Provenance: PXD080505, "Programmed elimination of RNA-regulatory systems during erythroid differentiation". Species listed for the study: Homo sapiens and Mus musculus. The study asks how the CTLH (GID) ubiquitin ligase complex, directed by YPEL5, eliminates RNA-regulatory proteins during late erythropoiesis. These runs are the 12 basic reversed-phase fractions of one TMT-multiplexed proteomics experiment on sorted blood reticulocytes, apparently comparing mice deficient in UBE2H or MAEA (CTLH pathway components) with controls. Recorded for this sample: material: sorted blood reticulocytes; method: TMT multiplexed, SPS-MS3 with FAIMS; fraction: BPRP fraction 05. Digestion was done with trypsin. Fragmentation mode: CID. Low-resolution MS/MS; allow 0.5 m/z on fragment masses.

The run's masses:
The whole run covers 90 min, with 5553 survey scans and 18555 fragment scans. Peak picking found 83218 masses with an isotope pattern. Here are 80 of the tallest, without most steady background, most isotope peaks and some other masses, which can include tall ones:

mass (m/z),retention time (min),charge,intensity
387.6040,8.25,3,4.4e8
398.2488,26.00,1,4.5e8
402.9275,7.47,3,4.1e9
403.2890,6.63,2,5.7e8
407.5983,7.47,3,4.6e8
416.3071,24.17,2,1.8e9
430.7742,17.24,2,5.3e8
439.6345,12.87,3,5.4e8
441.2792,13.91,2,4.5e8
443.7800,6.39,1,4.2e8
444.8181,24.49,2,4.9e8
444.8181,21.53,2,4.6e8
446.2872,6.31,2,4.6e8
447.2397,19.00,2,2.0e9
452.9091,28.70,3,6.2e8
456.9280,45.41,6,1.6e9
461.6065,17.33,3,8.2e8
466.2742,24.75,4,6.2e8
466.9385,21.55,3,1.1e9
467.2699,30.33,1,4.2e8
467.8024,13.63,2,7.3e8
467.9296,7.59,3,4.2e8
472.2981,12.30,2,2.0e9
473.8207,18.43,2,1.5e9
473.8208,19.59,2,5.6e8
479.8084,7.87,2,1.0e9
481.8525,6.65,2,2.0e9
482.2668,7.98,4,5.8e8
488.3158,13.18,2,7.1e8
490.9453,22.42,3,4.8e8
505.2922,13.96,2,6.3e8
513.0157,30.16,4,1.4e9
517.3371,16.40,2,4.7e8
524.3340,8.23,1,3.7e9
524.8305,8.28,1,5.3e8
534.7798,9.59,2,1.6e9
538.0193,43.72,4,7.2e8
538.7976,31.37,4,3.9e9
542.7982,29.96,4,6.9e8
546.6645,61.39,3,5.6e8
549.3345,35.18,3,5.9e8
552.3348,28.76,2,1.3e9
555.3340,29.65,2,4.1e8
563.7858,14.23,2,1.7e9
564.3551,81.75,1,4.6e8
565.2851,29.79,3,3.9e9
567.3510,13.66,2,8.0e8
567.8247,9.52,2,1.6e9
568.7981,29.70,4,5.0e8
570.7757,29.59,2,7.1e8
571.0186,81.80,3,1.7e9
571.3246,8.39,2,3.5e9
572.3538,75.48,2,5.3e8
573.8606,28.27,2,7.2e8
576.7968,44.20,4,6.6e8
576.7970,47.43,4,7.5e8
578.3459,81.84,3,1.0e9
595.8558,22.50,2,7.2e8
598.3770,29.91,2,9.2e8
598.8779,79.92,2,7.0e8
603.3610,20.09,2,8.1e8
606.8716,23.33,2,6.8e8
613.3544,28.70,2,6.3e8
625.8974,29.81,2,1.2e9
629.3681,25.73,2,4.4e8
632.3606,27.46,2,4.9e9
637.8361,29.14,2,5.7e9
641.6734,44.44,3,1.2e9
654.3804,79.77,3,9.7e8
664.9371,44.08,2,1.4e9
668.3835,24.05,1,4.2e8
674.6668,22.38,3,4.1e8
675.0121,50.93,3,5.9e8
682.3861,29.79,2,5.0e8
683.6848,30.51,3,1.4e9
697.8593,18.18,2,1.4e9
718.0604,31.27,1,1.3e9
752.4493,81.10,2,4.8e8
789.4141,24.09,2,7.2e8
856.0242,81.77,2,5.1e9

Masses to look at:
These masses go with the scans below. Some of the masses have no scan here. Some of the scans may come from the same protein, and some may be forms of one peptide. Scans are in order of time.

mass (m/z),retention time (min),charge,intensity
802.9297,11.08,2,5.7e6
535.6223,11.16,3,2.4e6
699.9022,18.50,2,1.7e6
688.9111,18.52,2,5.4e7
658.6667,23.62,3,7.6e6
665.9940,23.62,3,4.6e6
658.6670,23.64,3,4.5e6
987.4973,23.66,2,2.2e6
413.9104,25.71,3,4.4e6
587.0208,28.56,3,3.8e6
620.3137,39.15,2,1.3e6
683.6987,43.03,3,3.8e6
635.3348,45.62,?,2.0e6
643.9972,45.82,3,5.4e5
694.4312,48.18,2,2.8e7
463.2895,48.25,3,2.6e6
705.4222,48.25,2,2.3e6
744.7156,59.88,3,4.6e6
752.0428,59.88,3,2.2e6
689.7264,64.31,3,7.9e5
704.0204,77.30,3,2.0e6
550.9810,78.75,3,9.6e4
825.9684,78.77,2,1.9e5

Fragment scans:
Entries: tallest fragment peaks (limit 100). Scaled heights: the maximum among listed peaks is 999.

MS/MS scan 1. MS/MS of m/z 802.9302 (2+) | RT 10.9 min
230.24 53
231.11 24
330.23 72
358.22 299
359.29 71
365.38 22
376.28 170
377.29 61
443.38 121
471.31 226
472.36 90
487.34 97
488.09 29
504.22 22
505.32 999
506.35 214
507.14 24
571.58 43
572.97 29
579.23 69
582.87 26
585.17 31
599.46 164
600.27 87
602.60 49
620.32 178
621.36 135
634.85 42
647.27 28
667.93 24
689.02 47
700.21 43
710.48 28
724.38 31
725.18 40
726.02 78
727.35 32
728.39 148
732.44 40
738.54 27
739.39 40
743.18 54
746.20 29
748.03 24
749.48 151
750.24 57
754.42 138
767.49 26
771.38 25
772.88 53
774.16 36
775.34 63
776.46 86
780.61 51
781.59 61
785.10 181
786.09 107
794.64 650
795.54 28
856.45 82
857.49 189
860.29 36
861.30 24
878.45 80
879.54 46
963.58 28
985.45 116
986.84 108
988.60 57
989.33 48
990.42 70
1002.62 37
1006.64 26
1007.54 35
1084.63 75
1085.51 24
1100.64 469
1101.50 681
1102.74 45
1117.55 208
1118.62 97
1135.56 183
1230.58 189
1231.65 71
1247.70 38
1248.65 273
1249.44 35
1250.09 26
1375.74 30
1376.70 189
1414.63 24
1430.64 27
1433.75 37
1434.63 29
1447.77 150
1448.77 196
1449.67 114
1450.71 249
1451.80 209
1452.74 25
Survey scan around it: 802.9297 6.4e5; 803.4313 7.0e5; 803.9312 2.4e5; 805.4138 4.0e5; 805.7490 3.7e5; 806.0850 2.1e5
Proposed peptides:
- (+229.16)-QIQQEEDEK(+229.16) [near certain, 99%]
Annotation:
ion	m/z
y1+	376.28
y2+	505.32
y3+	620.32
y4+	749.48
y5+	878.45
y6+	1006.64
y8+	1247.70
b1+	358.22
b2+	471.31
b3+	599.46
b4+	727.35
b5+	856.45
b6+	985.45
b7+	1100.64
y2-H2O+	487.34
y4-NH3+	732.44
y7-NH3+	1117.55
y8-NH3+	1230.58
b4-NH3+	710.48
a1+	330.23
a2+	443.38
y1+ isotope	377.29
b2+ isotope	472.36
y2+ isotope	506.35
y5+ isotope	879.54
y7-NH3+ isotope	1118.62
y8-NH3+ isotope	1231.65

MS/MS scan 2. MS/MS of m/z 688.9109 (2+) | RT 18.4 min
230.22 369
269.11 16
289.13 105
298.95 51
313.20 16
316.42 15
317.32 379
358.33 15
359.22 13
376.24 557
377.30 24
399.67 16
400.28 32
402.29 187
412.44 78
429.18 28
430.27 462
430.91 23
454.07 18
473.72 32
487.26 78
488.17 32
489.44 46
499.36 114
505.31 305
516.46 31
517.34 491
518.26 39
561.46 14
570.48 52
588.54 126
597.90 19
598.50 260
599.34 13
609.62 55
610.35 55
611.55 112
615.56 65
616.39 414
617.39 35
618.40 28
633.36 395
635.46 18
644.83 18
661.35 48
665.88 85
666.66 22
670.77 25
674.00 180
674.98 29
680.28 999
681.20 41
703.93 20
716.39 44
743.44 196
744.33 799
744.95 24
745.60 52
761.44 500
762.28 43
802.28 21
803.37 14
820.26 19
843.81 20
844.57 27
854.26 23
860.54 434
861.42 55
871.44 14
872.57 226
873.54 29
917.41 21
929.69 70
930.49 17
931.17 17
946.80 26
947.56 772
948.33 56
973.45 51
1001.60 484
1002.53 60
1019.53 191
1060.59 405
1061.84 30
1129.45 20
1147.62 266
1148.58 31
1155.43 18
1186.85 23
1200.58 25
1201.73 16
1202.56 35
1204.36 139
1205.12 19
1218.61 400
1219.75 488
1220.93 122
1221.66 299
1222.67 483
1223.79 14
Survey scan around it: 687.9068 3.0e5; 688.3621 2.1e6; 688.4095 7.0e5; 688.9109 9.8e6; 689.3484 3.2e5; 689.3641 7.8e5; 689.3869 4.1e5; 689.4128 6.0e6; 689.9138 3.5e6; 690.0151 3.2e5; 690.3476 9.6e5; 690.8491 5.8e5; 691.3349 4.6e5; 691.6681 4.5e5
Proposed peptides:
- (+229.16)-SISVQQEK(+229.16) [near certain, 99%]
Annotation:
ion	m/z
y1+	376.24
y2+	505.31
y3+	633.36
y4+	761.44
y5+	860.54
y5++	430.91
y6+	947.56
y7+	1060.59
b1+	317.32
b2+	430.27
b3+	517.34
b4+	616.39
b6+	872.57
b7+	1001.60
y2-H2O+	487.26
y4-H2O+	743.44
b3-H2O+	499.36
b4-H2O+	598.50
a1+	289.13
a2+	402.29
a3+	489.44
p-H2O++	680.28
y1+ isotope	377.30
y2-H2O+ isotope	488.17
b3+ isotope	518.26
b4-H2O+ isotope	599.34
b4+ isotope	617.39
y4+ isotope	762.28
y5+ isotope	861.42
b6+ isotope	873.54
b7+ isotope	1002.53

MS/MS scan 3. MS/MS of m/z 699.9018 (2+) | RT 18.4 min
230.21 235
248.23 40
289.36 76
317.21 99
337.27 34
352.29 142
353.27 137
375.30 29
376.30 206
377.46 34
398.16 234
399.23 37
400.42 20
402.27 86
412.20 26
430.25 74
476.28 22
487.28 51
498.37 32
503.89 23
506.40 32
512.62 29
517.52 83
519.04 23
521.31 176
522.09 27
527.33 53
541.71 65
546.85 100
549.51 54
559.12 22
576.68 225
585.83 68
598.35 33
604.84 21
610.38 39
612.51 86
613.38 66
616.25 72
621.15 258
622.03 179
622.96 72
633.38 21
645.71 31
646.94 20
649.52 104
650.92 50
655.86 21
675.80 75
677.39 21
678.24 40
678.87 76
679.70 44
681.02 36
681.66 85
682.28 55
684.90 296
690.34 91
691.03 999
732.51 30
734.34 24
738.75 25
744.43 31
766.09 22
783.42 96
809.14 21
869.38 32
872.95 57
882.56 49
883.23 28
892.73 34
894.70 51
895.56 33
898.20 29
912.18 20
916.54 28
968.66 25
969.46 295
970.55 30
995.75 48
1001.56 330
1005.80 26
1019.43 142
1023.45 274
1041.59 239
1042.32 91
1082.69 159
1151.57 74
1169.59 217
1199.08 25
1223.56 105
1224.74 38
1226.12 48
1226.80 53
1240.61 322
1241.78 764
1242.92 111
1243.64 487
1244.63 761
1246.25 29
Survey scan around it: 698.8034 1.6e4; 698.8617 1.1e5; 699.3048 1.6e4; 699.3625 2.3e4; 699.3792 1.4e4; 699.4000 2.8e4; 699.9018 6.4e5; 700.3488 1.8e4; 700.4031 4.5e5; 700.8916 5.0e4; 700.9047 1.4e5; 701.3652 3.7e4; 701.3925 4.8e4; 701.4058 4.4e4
Compared with scan 2, the neutral mass is about 21.98 Da heavier. The peaks in common include scan 2's b1+, b2+, b3+, b4+ and y1+. Shifted by that mass: that scan's b7+ to 1023.45, y2+ to 527.33, y4+ to 783.42, y5+ to 882.56, y6+ to 969.46.
Proposed peptides:
- (+229.16)-SISVQQEK(+229.16) with a sodium ion in place of a proton (+21.982 Da); the site is not settled [very likely, 90%]
Annotation:
ion	m/z
y1+	376.30
y2+	527.33
y4+	783.42
y5+	882.56
y6+	969.46
y7+	1082.69
b1+	317.21
b2+	430.25
b3+	517.52
b4+	616.25
b5+	744.43
b7+	1023.45
b2-H2O+	412.20
b4-H2O+	598.35
a2+	402.27
p-H2O++	691.03
y1+ isotope	377.46
y6+ isotope	970.55

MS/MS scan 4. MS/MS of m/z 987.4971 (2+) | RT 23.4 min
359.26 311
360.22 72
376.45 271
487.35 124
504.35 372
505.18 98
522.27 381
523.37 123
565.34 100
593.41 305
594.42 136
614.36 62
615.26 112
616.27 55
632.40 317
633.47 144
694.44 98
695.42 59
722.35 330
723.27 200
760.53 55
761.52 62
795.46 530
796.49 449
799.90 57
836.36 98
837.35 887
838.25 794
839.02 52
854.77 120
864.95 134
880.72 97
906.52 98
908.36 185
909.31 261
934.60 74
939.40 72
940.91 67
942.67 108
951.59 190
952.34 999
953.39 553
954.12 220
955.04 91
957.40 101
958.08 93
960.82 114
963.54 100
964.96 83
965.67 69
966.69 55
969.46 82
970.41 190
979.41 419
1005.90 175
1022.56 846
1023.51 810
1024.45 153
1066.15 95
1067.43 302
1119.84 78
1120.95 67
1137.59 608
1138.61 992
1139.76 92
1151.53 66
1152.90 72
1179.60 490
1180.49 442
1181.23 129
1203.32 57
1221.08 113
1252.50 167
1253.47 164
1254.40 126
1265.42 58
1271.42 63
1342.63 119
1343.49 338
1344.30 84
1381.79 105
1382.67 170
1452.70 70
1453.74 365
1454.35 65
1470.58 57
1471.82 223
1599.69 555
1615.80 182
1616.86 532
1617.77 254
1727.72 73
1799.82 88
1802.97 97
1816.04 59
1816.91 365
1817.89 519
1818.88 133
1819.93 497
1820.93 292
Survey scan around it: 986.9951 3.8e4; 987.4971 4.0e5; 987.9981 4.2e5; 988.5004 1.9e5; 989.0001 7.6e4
Proposed peptides:
- (+229.16)-EYAEDDNIYQQK(+229.16) [near certain, 99%]
Annotation:
ion	m/z
y2+	504.35
y3+	632.40
y4+	795.46
y6+	1022.56
y7+	1137.59
y8+	1252.50
y9+	1381.79
y11+	1615.80
b1+	359.26
b2+	522.27
b3+	593.41
b4+	722.35
b5+	837.35
b6+	952.34
b8+	1179.60
b9+	1342.63
b10+	1470.58
y2-NH3+	487.35
y3-H2O+	614.36
a3+	565.34
a4+	694.44
a8+	1151.53
b1+ isotope	360.22
y2+ isotope	505.18
b2+ isotope	523.37
b3+ isotope	594.42
y3+ isotope	633.47
b4+ isotope	723.27
b6+ isotope	953.39
b8+ isotope	1180.49
y8+ isotope	1253.47

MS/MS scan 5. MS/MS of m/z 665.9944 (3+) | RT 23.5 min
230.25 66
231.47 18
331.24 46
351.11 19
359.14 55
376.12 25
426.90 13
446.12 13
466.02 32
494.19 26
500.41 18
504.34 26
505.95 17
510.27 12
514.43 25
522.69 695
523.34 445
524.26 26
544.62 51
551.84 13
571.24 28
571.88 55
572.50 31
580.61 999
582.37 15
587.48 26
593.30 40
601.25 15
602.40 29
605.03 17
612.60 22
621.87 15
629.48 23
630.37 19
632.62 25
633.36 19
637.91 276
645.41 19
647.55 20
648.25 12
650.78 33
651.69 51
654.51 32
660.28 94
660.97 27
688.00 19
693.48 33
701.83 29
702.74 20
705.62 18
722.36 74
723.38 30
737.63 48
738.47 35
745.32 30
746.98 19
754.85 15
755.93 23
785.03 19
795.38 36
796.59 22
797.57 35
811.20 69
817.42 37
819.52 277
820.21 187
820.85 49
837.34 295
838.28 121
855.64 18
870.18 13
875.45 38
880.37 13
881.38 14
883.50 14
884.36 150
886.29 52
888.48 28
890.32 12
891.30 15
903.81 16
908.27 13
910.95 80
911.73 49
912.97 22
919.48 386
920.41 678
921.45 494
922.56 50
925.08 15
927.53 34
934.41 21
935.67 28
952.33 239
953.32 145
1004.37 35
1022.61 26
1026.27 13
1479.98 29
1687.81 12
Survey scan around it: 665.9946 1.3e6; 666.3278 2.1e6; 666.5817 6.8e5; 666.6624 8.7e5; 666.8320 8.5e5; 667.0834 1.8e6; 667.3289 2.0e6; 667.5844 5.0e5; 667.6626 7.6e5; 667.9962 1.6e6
Compared with scan 4, this peptide measures about 21.98 Da heavier. Shared peaks include scan 4's b3+, b4+, b5+, y4+ and y6+.
Proposed peptides:
- (+229.16)-EYAEDDNIYQQK(+229.16) with a sodium ion in place of a proton (+21.982 Da); the site is not settled [very likely, 90%]
Annotation:
ion	m/z
y1+	376.12
y4+	795.38
y6+	1022.61
y7++	580.61
y8++	637.91
y11++	819.52
b3+	593.30
b4+	722.36
b5+	837.34
b7++	544.62
a1+	331.24
a2+	494.19
p-H2O+++	660.28
b4+ isotope	723.38
b5+ isotope	838.28

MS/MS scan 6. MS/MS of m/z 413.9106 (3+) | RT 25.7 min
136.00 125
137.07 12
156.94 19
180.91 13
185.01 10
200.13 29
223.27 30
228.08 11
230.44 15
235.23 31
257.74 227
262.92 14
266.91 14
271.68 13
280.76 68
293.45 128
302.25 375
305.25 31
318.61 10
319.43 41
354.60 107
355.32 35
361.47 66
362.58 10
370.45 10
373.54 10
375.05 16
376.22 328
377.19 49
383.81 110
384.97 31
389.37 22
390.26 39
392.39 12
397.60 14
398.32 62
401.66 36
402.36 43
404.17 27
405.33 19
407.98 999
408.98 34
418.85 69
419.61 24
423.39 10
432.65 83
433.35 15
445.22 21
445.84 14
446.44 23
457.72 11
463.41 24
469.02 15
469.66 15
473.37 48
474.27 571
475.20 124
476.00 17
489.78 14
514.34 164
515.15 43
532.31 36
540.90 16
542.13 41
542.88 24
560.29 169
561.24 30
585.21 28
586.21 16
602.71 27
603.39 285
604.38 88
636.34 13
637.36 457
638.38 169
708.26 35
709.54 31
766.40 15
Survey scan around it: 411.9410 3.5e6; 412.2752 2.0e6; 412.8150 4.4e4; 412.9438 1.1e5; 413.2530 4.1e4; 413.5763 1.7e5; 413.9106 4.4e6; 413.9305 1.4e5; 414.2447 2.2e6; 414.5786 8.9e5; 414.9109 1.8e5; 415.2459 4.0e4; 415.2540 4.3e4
Proposed peptides:
- (+229.16)-MIYAS(-18.01)SK(+229.16) [toss-up, 45%]
- (+229.16)-MIYASS(-18.01)K(+229.16) [toss-up, 45%]
These differ only in where the modification sits.
Annotation, assuming the first:
ion	m/z
y1+	376.22
y2+	463.41
y3+	532.31
y4+	603.39
y4++	302.25
y5++	383.81
b2+	474.27
b3+	637.36
b4++	354.60
b5++	389.37
b6++	432.65
y3-H2O+	514.34
p-H2O+++	407.98
imm(Y)	136.00
y1+ isotope	377.19
b2+ isotope	475.20
y3-H2O+ isotope	515.15
y4+ isotope	604.38
b3+ isotope	638.38

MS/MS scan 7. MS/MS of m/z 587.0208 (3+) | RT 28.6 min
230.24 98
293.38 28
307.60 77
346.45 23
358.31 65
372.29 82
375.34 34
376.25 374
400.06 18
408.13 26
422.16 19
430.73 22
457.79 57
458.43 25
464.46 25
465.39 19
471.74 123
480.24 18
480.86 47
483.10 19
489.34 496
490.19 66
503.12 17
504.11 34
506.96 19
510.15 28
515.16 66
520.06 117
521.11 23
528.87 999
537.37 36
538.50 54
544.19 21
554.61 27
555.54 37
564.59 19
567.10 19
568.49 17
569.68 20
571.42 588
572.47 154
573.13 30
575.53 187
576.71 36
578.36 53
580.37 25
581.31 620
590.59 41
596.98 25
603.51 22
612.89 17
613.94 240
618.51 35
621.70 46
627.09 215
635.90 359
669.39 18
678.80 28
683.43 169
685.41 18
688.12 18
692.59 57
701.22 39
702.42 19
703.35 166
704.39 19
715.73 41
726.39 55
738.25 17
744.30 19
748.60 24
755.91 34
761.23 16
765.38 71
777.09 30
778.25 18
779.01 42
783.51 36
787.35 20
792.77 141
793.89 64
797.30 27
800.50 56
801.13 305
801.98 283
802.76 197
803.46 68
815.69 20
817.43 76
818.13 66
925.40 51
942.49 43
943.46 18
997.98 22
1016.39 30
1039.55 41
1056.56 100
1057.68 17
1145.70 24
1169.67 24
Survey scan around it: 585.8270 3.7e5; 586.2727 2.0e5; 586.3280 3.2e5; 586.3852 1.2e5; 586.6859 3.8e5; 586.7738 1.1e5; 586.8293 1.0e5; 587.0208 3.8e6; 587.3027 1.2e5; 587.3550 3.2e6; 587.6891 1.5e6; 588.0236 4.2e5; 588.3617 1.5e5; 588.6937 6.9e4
Proposed peptides:
- (+229.16)-VREEAQNLTLK(+229.16) [near certain, 99%]
Annotation:
ion	m/z
y1+	376.25
y2+	489.34
y4+	703.35
y5+	817.43
y8+	1145.70
b4++	372.29
b6+	942.49
b6++	471.74
b7+	1056.56
b7++	528.87
b8+	1169.67
b9++	635.90
b4-NH3+	726.39
b9-H2O++	627.09
b10-H2O++	683.43
p-H2O+++	581.31
y2+ isotope	490.19
y4+ isotope	704.39
b6+ isotope	943.46
b7+ isotope	1057.68

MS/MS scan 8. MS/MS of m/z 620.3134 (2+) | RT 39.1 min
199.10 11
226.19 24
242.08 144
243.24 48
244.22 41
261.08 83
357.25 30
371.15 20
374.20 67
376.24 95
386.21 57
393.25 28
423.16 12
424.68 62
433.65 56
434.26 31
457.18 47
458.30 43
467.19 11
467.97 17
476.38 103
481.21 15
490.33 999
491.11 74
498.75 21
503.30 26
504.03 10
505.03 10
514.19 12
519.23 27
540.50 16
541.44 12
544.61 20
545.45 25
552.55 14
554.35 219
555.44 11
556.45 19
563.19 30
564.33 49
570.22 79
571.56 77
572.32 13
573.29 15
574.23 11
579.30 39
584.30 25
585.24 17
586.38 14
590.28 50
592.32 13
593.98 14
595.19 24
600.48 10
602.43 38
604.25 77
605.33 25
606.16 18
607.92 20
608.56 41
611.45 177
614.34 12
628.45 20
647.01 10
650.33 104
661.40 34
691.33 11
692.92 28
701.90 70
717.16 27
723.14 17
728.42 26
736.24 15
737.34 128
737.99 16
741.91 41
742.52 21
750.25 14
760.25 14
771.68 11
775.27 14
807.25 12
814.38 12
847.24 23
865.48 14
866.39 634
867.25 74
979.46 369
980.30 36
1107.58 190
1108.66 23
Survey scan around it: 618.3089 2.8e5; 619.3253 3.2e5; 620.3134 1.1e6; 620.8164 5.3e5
Proposed peptides:
- (+229.16)-YWASELQN [near certain, 99%]
Annotation:
ion	m/z
y2+	261.08
y3+	374.20
y4+	503.30
y5+	590.28
y6+	661.40
b1+	393.25
b2+	579.30
b3+	650.33
b4+	737.34
b5+	866.39
b6+	979.46
b7+	1107.58
y3-NH3+	357.25
p-H2O++	611.45
b5+ isotope	867.25
b6+ isotope	980.30
b7+ isotope	1108.66

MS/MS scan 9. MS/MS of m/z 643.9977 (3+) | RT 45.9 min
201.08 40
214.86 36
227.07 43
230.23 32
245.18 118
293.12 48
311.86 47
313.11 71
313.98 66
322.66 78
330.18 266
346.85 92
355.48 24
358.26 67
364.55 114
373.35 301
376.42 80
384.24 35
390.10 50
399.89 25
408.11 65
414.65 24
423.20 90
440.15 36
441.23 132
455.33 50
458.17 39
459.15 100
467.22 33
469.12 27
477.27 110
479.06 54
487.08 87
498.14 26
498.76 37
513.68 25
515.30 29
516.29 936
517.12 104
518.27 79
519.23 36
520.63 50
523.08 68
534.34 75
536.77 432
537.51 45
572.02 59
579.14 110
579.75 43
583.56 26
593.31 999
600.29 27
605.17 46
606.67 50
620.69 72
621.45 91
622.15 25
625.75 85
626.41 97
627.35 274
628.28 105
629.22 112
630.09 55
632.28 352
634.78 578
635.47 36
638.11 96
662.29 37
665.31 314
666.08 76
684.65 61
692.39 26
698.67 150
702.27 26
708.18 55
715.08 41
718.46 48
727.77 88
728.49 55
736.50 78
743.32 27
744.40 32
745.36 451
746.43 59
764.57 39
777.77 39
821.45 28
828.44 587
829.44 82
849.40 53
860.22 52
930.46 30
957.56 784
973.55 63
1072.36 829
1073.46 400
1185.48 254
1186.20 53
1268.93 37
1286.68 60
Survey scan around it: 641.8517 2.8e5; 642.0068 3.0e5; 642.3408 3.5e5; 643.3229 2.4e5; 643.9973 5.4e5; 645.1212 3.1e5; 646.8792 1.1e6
Proposed peptides: unidentified

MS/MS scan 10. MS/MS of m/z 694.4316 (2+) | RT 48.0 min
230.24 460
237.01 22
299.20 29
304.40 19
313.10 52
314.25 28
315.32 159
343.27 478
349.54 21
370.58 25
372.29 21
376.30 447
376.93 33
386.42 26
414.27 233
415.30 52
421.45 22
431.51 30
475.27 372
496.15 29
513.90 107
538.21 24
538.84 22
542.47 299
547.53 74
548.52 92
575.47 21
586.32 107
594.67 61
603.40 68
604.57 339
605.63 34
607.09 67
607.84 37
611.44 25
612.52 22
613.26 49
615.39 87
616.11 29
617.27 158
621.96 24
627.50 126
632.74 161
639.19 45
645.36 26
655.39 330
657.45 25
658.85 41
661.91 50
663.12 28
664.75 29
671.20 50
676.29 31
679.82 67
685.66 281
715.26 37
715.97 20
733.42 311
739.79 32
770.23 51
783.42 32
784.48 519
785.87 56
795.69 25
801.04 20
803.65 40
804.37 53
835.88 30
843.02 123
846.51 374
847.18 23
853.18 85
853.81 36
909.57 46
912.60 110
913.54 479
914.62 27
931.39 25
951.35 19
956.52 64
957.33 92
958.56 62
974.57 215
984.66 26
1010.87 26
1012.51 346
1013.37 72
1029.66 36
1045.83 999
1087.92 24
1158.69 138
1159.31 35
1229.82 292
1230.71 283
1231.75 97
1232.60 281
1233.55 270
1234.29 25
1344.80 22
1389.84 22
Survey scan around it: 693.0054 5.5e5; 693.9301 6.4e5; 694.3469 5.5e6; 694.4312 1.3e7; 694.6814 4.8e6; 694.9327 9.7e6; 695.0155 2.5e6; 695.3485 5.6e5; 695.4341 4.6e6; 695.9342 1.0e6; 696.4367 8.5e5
Proposed peptides:
- (+229.16)-IAQLEEVK(+229.16) [near certain, 99%]
Annotation:
ion	m/z
y1+	376.30
y2+	475.27
y3+	604.57
y4+	733.42
y5+	846.51
y6+	974.57
y7+	1045.83
b1+	343.27
b2+	414.27
b3+	542.47
b4+	655.39
b5+	784.48
b6+	913.54
b7+	1012.51
y3-H2O+	586.32
y6-H2O+	956.52
a1+	315.32
p-H2O++	685.66
b2+ isotope	415.30
y3+ isotope	605.63
b6+ isotope	914.62
b7+ isotope	1013.37

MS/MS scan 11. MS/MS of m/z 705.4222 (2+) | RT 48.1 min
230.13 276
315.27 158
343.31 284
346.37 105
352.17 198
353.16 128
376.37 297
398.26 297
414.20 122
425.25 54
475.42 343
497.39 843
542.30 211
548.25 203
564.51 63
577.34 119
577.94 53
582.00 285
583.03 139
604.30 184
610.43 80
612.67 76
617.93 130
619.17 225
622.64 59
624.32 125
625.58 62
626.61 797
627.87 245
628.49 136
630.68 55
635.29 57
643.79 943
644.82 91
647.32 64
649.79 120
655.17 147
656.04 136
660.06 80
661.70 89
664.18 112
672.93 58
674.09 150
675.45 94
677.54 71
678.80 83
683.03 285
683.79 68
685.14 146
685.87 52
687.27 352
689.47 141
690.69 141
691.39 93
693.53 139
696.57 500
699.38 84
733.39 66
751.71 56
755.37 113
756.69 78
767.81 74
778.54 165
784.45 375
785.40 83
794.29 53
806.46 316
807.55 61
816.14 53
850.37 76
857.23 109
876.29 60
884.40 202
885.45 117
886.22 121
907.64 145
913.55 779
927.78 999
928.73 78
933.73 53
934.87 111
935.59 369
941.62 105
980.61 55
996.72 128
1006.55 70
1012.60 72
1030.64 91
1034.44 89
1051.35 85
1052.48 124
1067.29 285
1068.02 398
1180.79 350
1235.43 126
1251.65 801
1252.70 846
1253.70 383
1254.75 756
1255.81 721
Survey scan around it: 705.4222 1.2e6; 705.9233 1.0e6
Relative to scan 10, the neutral mass is about 21.98 Da heavier. Shared peaks include scan 10's b1+, b2+, b3+, b5+, y1+ and y2+. Moved by the same mass: that scan's b6+ to 935.59, y3+ to 626.61, y4+ to 755.37, y6+ to 996.72.
Proposed peptides:
- (+229.16)-IAQLEEVK(+229.16) with a sodium ion in place of a proton (+21.982 Da); the site is not settled [very likely, 90%]
Annotation:
ion	m/z
y1+	376.37
y2+	475.42
y3+	626.61
y4+	755.37
y6+	996.72
b1+	343.31
b2+	414.20
b3+	542.30
b5+	784.45
b6+	935.59
a1+	315.27
a7+	1006.55
p-H2O++	696.57
b5+ isotope	785.40

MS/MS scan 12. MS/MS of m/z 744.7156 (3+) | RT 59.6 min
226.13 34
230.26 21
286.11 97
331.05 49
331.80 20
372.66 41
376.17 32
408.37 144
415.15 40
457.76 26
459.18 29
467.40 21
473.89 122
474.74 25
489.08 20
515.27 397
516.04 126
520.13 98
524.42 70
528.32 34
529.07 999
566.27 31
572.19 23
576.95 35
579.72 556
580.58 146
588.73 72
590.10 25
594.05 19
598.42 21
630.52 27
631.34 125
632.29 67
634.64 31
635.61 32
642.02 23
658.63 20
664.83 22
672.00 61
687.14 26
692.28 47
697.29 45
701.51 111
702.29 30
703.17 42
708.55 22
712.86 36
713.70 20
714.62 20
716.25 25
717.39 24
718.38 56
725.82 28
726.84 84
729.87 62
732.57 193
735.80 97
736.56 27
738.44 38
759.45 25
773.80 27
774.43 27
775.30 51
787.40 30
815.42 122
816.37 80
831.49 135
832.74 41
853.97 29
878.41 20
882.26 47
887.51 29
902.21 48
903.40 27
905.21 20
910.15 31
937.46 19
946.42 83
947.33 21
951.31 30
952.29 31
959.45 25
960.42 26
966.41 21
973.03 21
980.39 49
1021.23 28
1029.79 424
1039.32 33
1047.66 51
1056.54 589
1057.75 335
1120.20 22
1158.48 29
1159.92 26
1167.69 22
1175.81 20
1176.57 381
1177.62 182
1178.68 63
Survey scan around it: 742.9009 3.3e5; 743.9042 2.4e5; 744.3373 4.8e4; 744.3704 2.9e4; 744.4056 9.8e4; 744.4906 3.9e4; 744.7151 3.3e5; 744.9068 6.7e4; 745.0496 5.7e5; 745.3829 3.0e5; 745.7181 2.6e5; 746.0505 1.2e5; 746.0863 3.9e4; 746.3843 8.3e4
Proposed peptides:
- (+229.16)-C(+57.02)IGAIAMTEPGAGSDLQGVR [near certain, 99%]
Annotation:
ion	m/z
y4+	459.18
y7+	774.43
y8+	831.49
y10+	959.45
y11+	1056.54
y11++	529.07
b4+	631.34
b6+	815.42
b6++	408.37
b7+	946.42
b7++	473.89
b9+	1176.57
b12++	701.51
b13++	729.87
b19++	1029.79
y15-H2O++	735.80
b4+ isotope	632.29
b6+ isotope	816.37
b7+ isotope	947.33
b9+ isotope	1177.62

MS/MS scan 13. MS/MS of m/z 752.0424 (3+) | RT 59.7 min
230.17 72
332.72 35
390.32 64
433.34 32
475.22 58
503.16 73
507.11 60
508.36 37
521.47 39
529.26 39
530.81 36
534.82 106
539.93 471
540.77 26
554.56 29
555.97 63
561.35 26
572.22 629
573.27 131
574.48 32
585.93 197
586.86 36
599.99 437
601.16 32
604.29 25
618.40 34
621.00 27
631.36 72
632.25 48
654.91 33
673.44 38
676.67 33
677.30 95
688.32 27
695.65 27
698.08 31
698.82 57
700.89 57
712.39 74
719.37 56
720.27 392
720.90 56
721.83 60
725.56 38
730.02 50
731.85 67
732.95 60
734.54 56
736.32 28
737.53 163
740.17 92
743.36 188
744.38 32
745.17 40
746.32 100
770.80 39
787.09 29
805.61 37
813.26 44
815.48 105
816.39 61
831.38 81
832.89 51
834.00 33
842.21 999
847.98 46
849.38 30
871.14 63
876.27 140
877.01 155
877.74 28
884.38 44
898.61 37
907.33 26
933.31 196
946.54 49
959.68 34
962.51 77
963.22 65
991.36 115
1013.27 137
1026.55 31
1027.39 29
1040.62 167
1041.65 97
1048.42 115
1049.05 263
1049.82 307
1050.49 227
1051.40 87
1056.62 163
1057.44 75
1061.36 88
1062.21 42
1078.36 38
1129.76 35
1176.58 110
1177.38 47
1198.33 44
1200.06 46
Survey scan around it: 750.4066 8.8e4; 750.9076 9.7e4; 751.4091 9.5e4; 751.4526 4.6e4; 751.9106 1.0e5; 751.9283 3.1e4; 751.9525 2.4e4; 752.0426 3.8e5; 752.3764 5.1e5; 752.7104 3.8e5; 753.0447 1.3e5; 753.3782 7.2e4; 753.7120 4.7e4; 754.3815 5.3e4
Compared with scan 12, this peptide measures about 21.98 Da heavier. Recurring here: that scan's b4+, b6+, b7+, y8+ and y11+. Shifted by that mass, divided by the ion's charge: that scan's b19++ to 1040.62.
Proposed peptides:
- (+229.16)-C(+57.02)IGAIAMTEPGAGSDLQGVR with a sodium ion in place of a proton (+21.982 Da) (unlocalised) [very likely, 90%]
Annotation:
ion	m/z
y5+	572.22
y8+	831.38
y11+	1056.62
y14++	720.27
y17++	847.98
y18++	876.27
y19++	933.31
b1+	390.32
b2+	503.16
b4+	631.36
b6+	815.48
b7+	946.54
b9++	599.99
b11++	677.30
b15++	842.21
b18++	991.36
b19++	1040.62
p-H2O+++	746.32
y5+ isotope	573.27
b6+ isotope	816.39
y11+ isotope	1057.44

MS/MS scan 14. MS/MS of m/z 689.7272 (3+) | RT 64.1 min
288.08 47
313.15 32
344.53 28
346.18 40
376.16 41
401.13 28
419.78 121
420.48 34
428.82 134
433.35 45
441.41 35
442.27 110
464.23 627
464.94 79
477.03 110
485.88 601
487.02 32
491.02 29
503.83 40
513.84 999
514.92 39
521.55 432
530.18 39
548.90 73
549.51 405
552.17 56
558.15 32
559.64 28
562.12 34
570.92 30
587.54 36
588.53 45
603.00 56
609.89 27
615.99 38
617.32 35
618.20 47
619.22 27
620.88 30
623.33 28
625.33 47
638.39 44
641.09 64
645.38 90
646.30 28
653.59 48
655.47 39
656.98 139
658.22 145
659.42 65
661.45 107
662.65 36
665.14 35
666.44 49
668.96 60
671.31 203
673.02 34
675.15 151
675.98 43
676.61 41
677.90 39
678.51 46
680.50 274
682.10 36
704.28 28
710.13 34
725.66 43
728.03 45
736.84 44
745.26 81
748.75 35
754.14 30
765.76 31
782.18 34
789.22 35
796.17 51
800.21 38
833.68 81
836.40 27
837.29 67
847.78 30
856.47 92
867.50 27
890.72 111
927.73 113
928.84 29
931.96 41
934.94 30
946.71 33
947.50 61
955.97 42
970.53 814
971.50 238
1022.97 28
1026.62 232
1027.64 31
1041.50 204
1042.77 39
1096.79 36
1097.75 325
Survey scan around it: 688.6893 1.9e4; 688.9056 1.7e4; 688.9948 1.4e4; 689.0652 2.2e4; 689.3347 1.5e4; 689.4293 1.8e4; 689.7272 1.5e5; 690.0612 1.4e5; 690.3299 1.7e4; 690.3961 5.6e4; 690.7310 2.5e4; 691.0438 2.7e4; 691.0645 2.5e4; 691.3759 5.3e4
Proposed peptides:
- (+229.16)-LVPTSEAVAPQSQELLR [near certain, 99%]
Annotation:
ion	m/z
y5+	658.22
y6+	745.26
y8+	970.53
y8++	485.88
y9+	1041.50
y9++	521.55
y12++	671.31
b2+	442.27
b6+	856.47
b7+	927.73
b7++	464.23
b8+	1026.62
b8++	513.84
b9+	1097.75
b9++	549.51
b15++	890.72
y5+ isotope	659.42
b7+ isotope	928.84
y8+ isotope	971.50
b8+ isotope	1027.64

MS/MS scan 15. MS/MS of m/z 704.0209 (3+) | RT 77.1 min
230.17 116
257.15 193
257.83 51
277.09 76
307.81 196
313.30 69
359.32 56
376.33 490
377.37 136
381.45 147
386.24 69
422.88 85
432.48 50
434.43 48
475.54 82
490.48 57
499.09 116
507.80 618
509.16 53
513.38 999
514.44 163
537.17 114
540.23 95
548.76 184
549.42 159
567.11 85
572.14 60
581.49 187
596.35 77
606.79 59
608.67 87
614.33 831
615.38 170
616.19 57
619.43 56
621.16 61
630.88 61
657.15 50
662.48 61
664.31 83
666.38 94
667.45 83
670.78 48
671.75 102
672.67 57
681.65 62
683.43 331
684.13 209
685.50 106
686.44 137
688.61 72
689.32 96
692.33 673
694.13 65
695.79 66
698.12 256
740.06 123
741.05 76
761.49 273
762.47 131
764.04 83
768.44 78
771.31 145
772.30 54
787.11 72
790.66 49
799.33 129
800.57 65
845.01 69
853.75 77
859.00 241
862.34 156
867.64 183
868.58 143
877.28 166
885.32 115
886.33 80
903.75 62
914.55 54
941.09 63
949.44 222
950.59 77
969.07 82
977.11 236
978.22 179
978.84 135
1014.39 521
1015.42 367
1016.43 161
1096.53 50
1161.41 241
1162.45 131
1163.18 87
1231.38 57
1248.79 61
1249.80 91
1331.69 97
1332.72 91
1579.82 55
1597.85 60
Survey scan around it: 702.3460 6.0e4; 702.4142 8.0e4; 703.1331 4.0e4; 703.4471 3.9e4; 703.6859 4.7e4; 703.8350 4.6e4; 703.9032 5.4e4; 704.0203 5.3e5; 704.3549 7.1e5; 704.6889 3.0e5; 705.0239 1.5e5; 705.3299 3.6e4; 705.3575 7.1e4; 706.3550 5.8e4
Proposed peptides:
- (+229.16)-FC(+57.02)FSNEFSTFTHK(+229.16) [near certain, 99%]
Annotation:
ion	m/z
y1+	376.33
y2+	513.38
y2++	257.15
y3+	614.33
y3++	307.81
y4+	761.49
y4++	381.45
y5+	862.34
y6+	949.44
y6++	475.54
y7+	1096.53
y7++	548.76
y12++	867.64
b2+	537.17
b3+	684.13
b4+	771.31
b5+	885.32
b6+	1014.39
b6++	507.80
b7+	1161.41
b7++	581.49
b11+	1597.85
b11++	799.33
y3-H2O+	596.35
b10-H2O++	740.06
a2+	509.16
b3-H2O+ or b9-H2O++	666.38
p-H2O+++	698.12
y1+ isotope	377.37
y2+ isotope	514.44
y3+ isotope	615.38
y4+ isotope	762.47
b4+ isotope	772.30
b5+ isotope	886.33
y6+ isotope	950.59
b6+ isotope	1015.42
b7+ isotope	1162.45

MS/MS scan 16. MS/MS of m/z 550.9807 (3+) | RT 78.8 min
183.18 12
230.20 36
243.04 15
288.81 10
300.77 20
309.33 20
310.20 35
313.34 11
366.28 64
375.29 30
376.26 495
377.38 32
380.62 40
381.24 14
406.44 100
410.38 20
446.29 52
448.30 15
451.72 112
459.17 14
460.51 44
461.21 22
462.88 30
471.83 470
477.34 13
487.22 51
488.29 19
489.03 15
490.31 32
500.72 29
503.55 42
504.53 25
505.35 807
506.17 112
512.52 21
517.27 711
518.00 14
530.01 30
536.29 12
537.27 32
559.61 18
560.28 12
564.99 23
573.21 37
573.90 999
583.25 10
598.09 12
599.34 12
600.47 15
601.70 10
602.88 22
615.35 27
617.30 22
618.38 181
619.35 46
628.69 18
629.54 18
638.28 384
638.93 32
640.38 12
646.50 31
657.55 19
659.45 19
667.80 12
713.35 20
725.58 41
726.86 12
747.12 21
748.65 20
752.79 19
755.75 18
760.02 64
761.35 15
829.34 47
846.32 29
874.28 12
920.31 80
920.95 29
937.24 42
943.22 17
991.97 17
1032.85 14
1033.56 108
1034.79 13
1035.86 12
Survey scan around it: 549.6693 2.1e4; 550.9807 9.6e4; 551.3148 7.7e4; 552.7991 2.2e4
Proposed peptides:
- (+229.16)-ATAWTC(+57.02)LLEK(+229.16) [near certain, 99%]
Annotation:
ion	m/z
y1+	376.26
y2+	505.35
y3+	618.38
y4++	366.28
y5++	446.29
b6+	920.31
b7+	1033.56
b7++	517.27
b8++	573.90
b9++	638.28
b6-H2O++	451.72
y1+ isotope	377.38
y2+ isotope	506.17
y3+ isotope	619.35

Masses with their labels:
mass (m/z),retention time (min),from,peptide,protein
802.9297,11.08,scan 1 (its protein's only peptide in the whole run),(+229.16)-QIQQEEDEK(+229.16),Ssna1 (rests on one peptide)
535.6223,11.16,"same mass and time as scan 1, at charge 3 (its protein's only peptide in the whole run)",(+229.16)-QIQQEEDEK(+229.16),Ssna1 (rests on one peptide)
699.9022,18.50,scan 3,(+229.16)-SISVQQEK(+229.16) with a sodium ion in place of a proton (+21.982 Da); the site is not settled,Atp5pb
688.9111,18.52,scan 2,(+229.16)-SISVQQEK(+229.16),Atp5pb
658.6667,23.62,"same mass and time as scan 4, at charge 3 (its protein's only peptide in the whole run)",(+229.16)-EYAEDDNIYQQK(+229.16),Otub1 (rests on one peptide)
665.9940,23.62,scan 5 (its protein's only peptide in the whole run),(+229.16)-EYAEDDNIYQQK(+229.16) + a sodium ion in place of a proton (+21.982 Da) (site open),Otub1 (rests on one peptide)
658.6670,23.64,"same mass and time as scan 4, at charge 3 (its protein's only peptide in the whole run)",(+229.16)-EYAEDDNIYQQK(+229.16),Otub1 (rests on one peptide)
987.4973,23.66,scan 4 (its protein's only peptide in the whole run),(+229.16)-EYAEDDNIYQQK(+229.16),Otub1 (rests on one peptide)
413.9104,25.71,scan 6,(+229.16)-MIYAS(-18.01)SK(+229.16) (site uncertain),Cfl1 (or a close relative)
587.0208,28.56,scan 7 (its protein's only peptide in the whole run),(+229.16)-VREEAQNLTLK(+229.16),Clasp2 (or a close relative) (rests on one peptide)
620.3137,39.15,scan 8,(+229.16)-YWASELQN,Acadl
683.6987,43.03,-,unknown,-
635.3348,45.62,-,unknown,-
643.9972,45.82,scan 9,unknown,-
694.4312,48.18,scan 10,(+229.16)-IAQLEEVK(+229.16),Atp5pb
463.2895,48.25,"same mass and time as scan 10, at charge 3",(+229.16)-IAQLEEVK(+229.16),Atp5pb
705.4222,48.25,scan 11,(+229.16)-IAQLEEVK(+229.16) + a sodium ion in place of a proton (+21.982 Da) (site open),Atp5pb
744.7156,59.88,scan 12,(+229.16)-C(+57.02)IGAIAMTEPGAGSDLQGVR,Acadl
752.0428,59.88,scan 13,(+229.16)-C(+57.02)IGAIAMTEPGAGSDLQGVR + a sodium ion in place of a proton (+21.982 Da) (site open),Acadl
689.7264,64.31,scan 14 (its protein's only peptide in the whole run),(+229.16)-LVPTSEAVAPQSQELLR,Haus5 (rests on one peptide)
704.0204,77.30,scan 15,(+229.16)-FC(+57.02)FSNEFSTFTHK(+229.16),Tmed7 (or a close relative)
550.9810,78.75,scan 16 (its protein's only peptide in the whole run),(+229.16)-ATAWTC(+57.02)LLEK(+229.16),Ranbp3 (rests on one peptide)
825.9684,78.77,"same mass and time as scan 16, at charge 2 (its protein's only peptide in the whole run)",(+229.16)-ATAWTC(+57.02)LLEK(+229.16),Ranbp3 (rests on one peptide)

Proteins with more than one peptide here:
- Scans 2, 3, 10 and 11: 2 peptides of ATP synthase peripheral stalk subunit b, mitochondrial (Atp5pb, Q9CQQ7). These scans cover residues 132-139 and 226-233 of its 256 residues.
- Scans 8, 12 and 13: 2 peptides of Long-chain specific acyl-CoA dehydrogenase, mitochondrial (Acadl, P51174). These scans cover residues 166-185 and 370-377 of its 430 residues.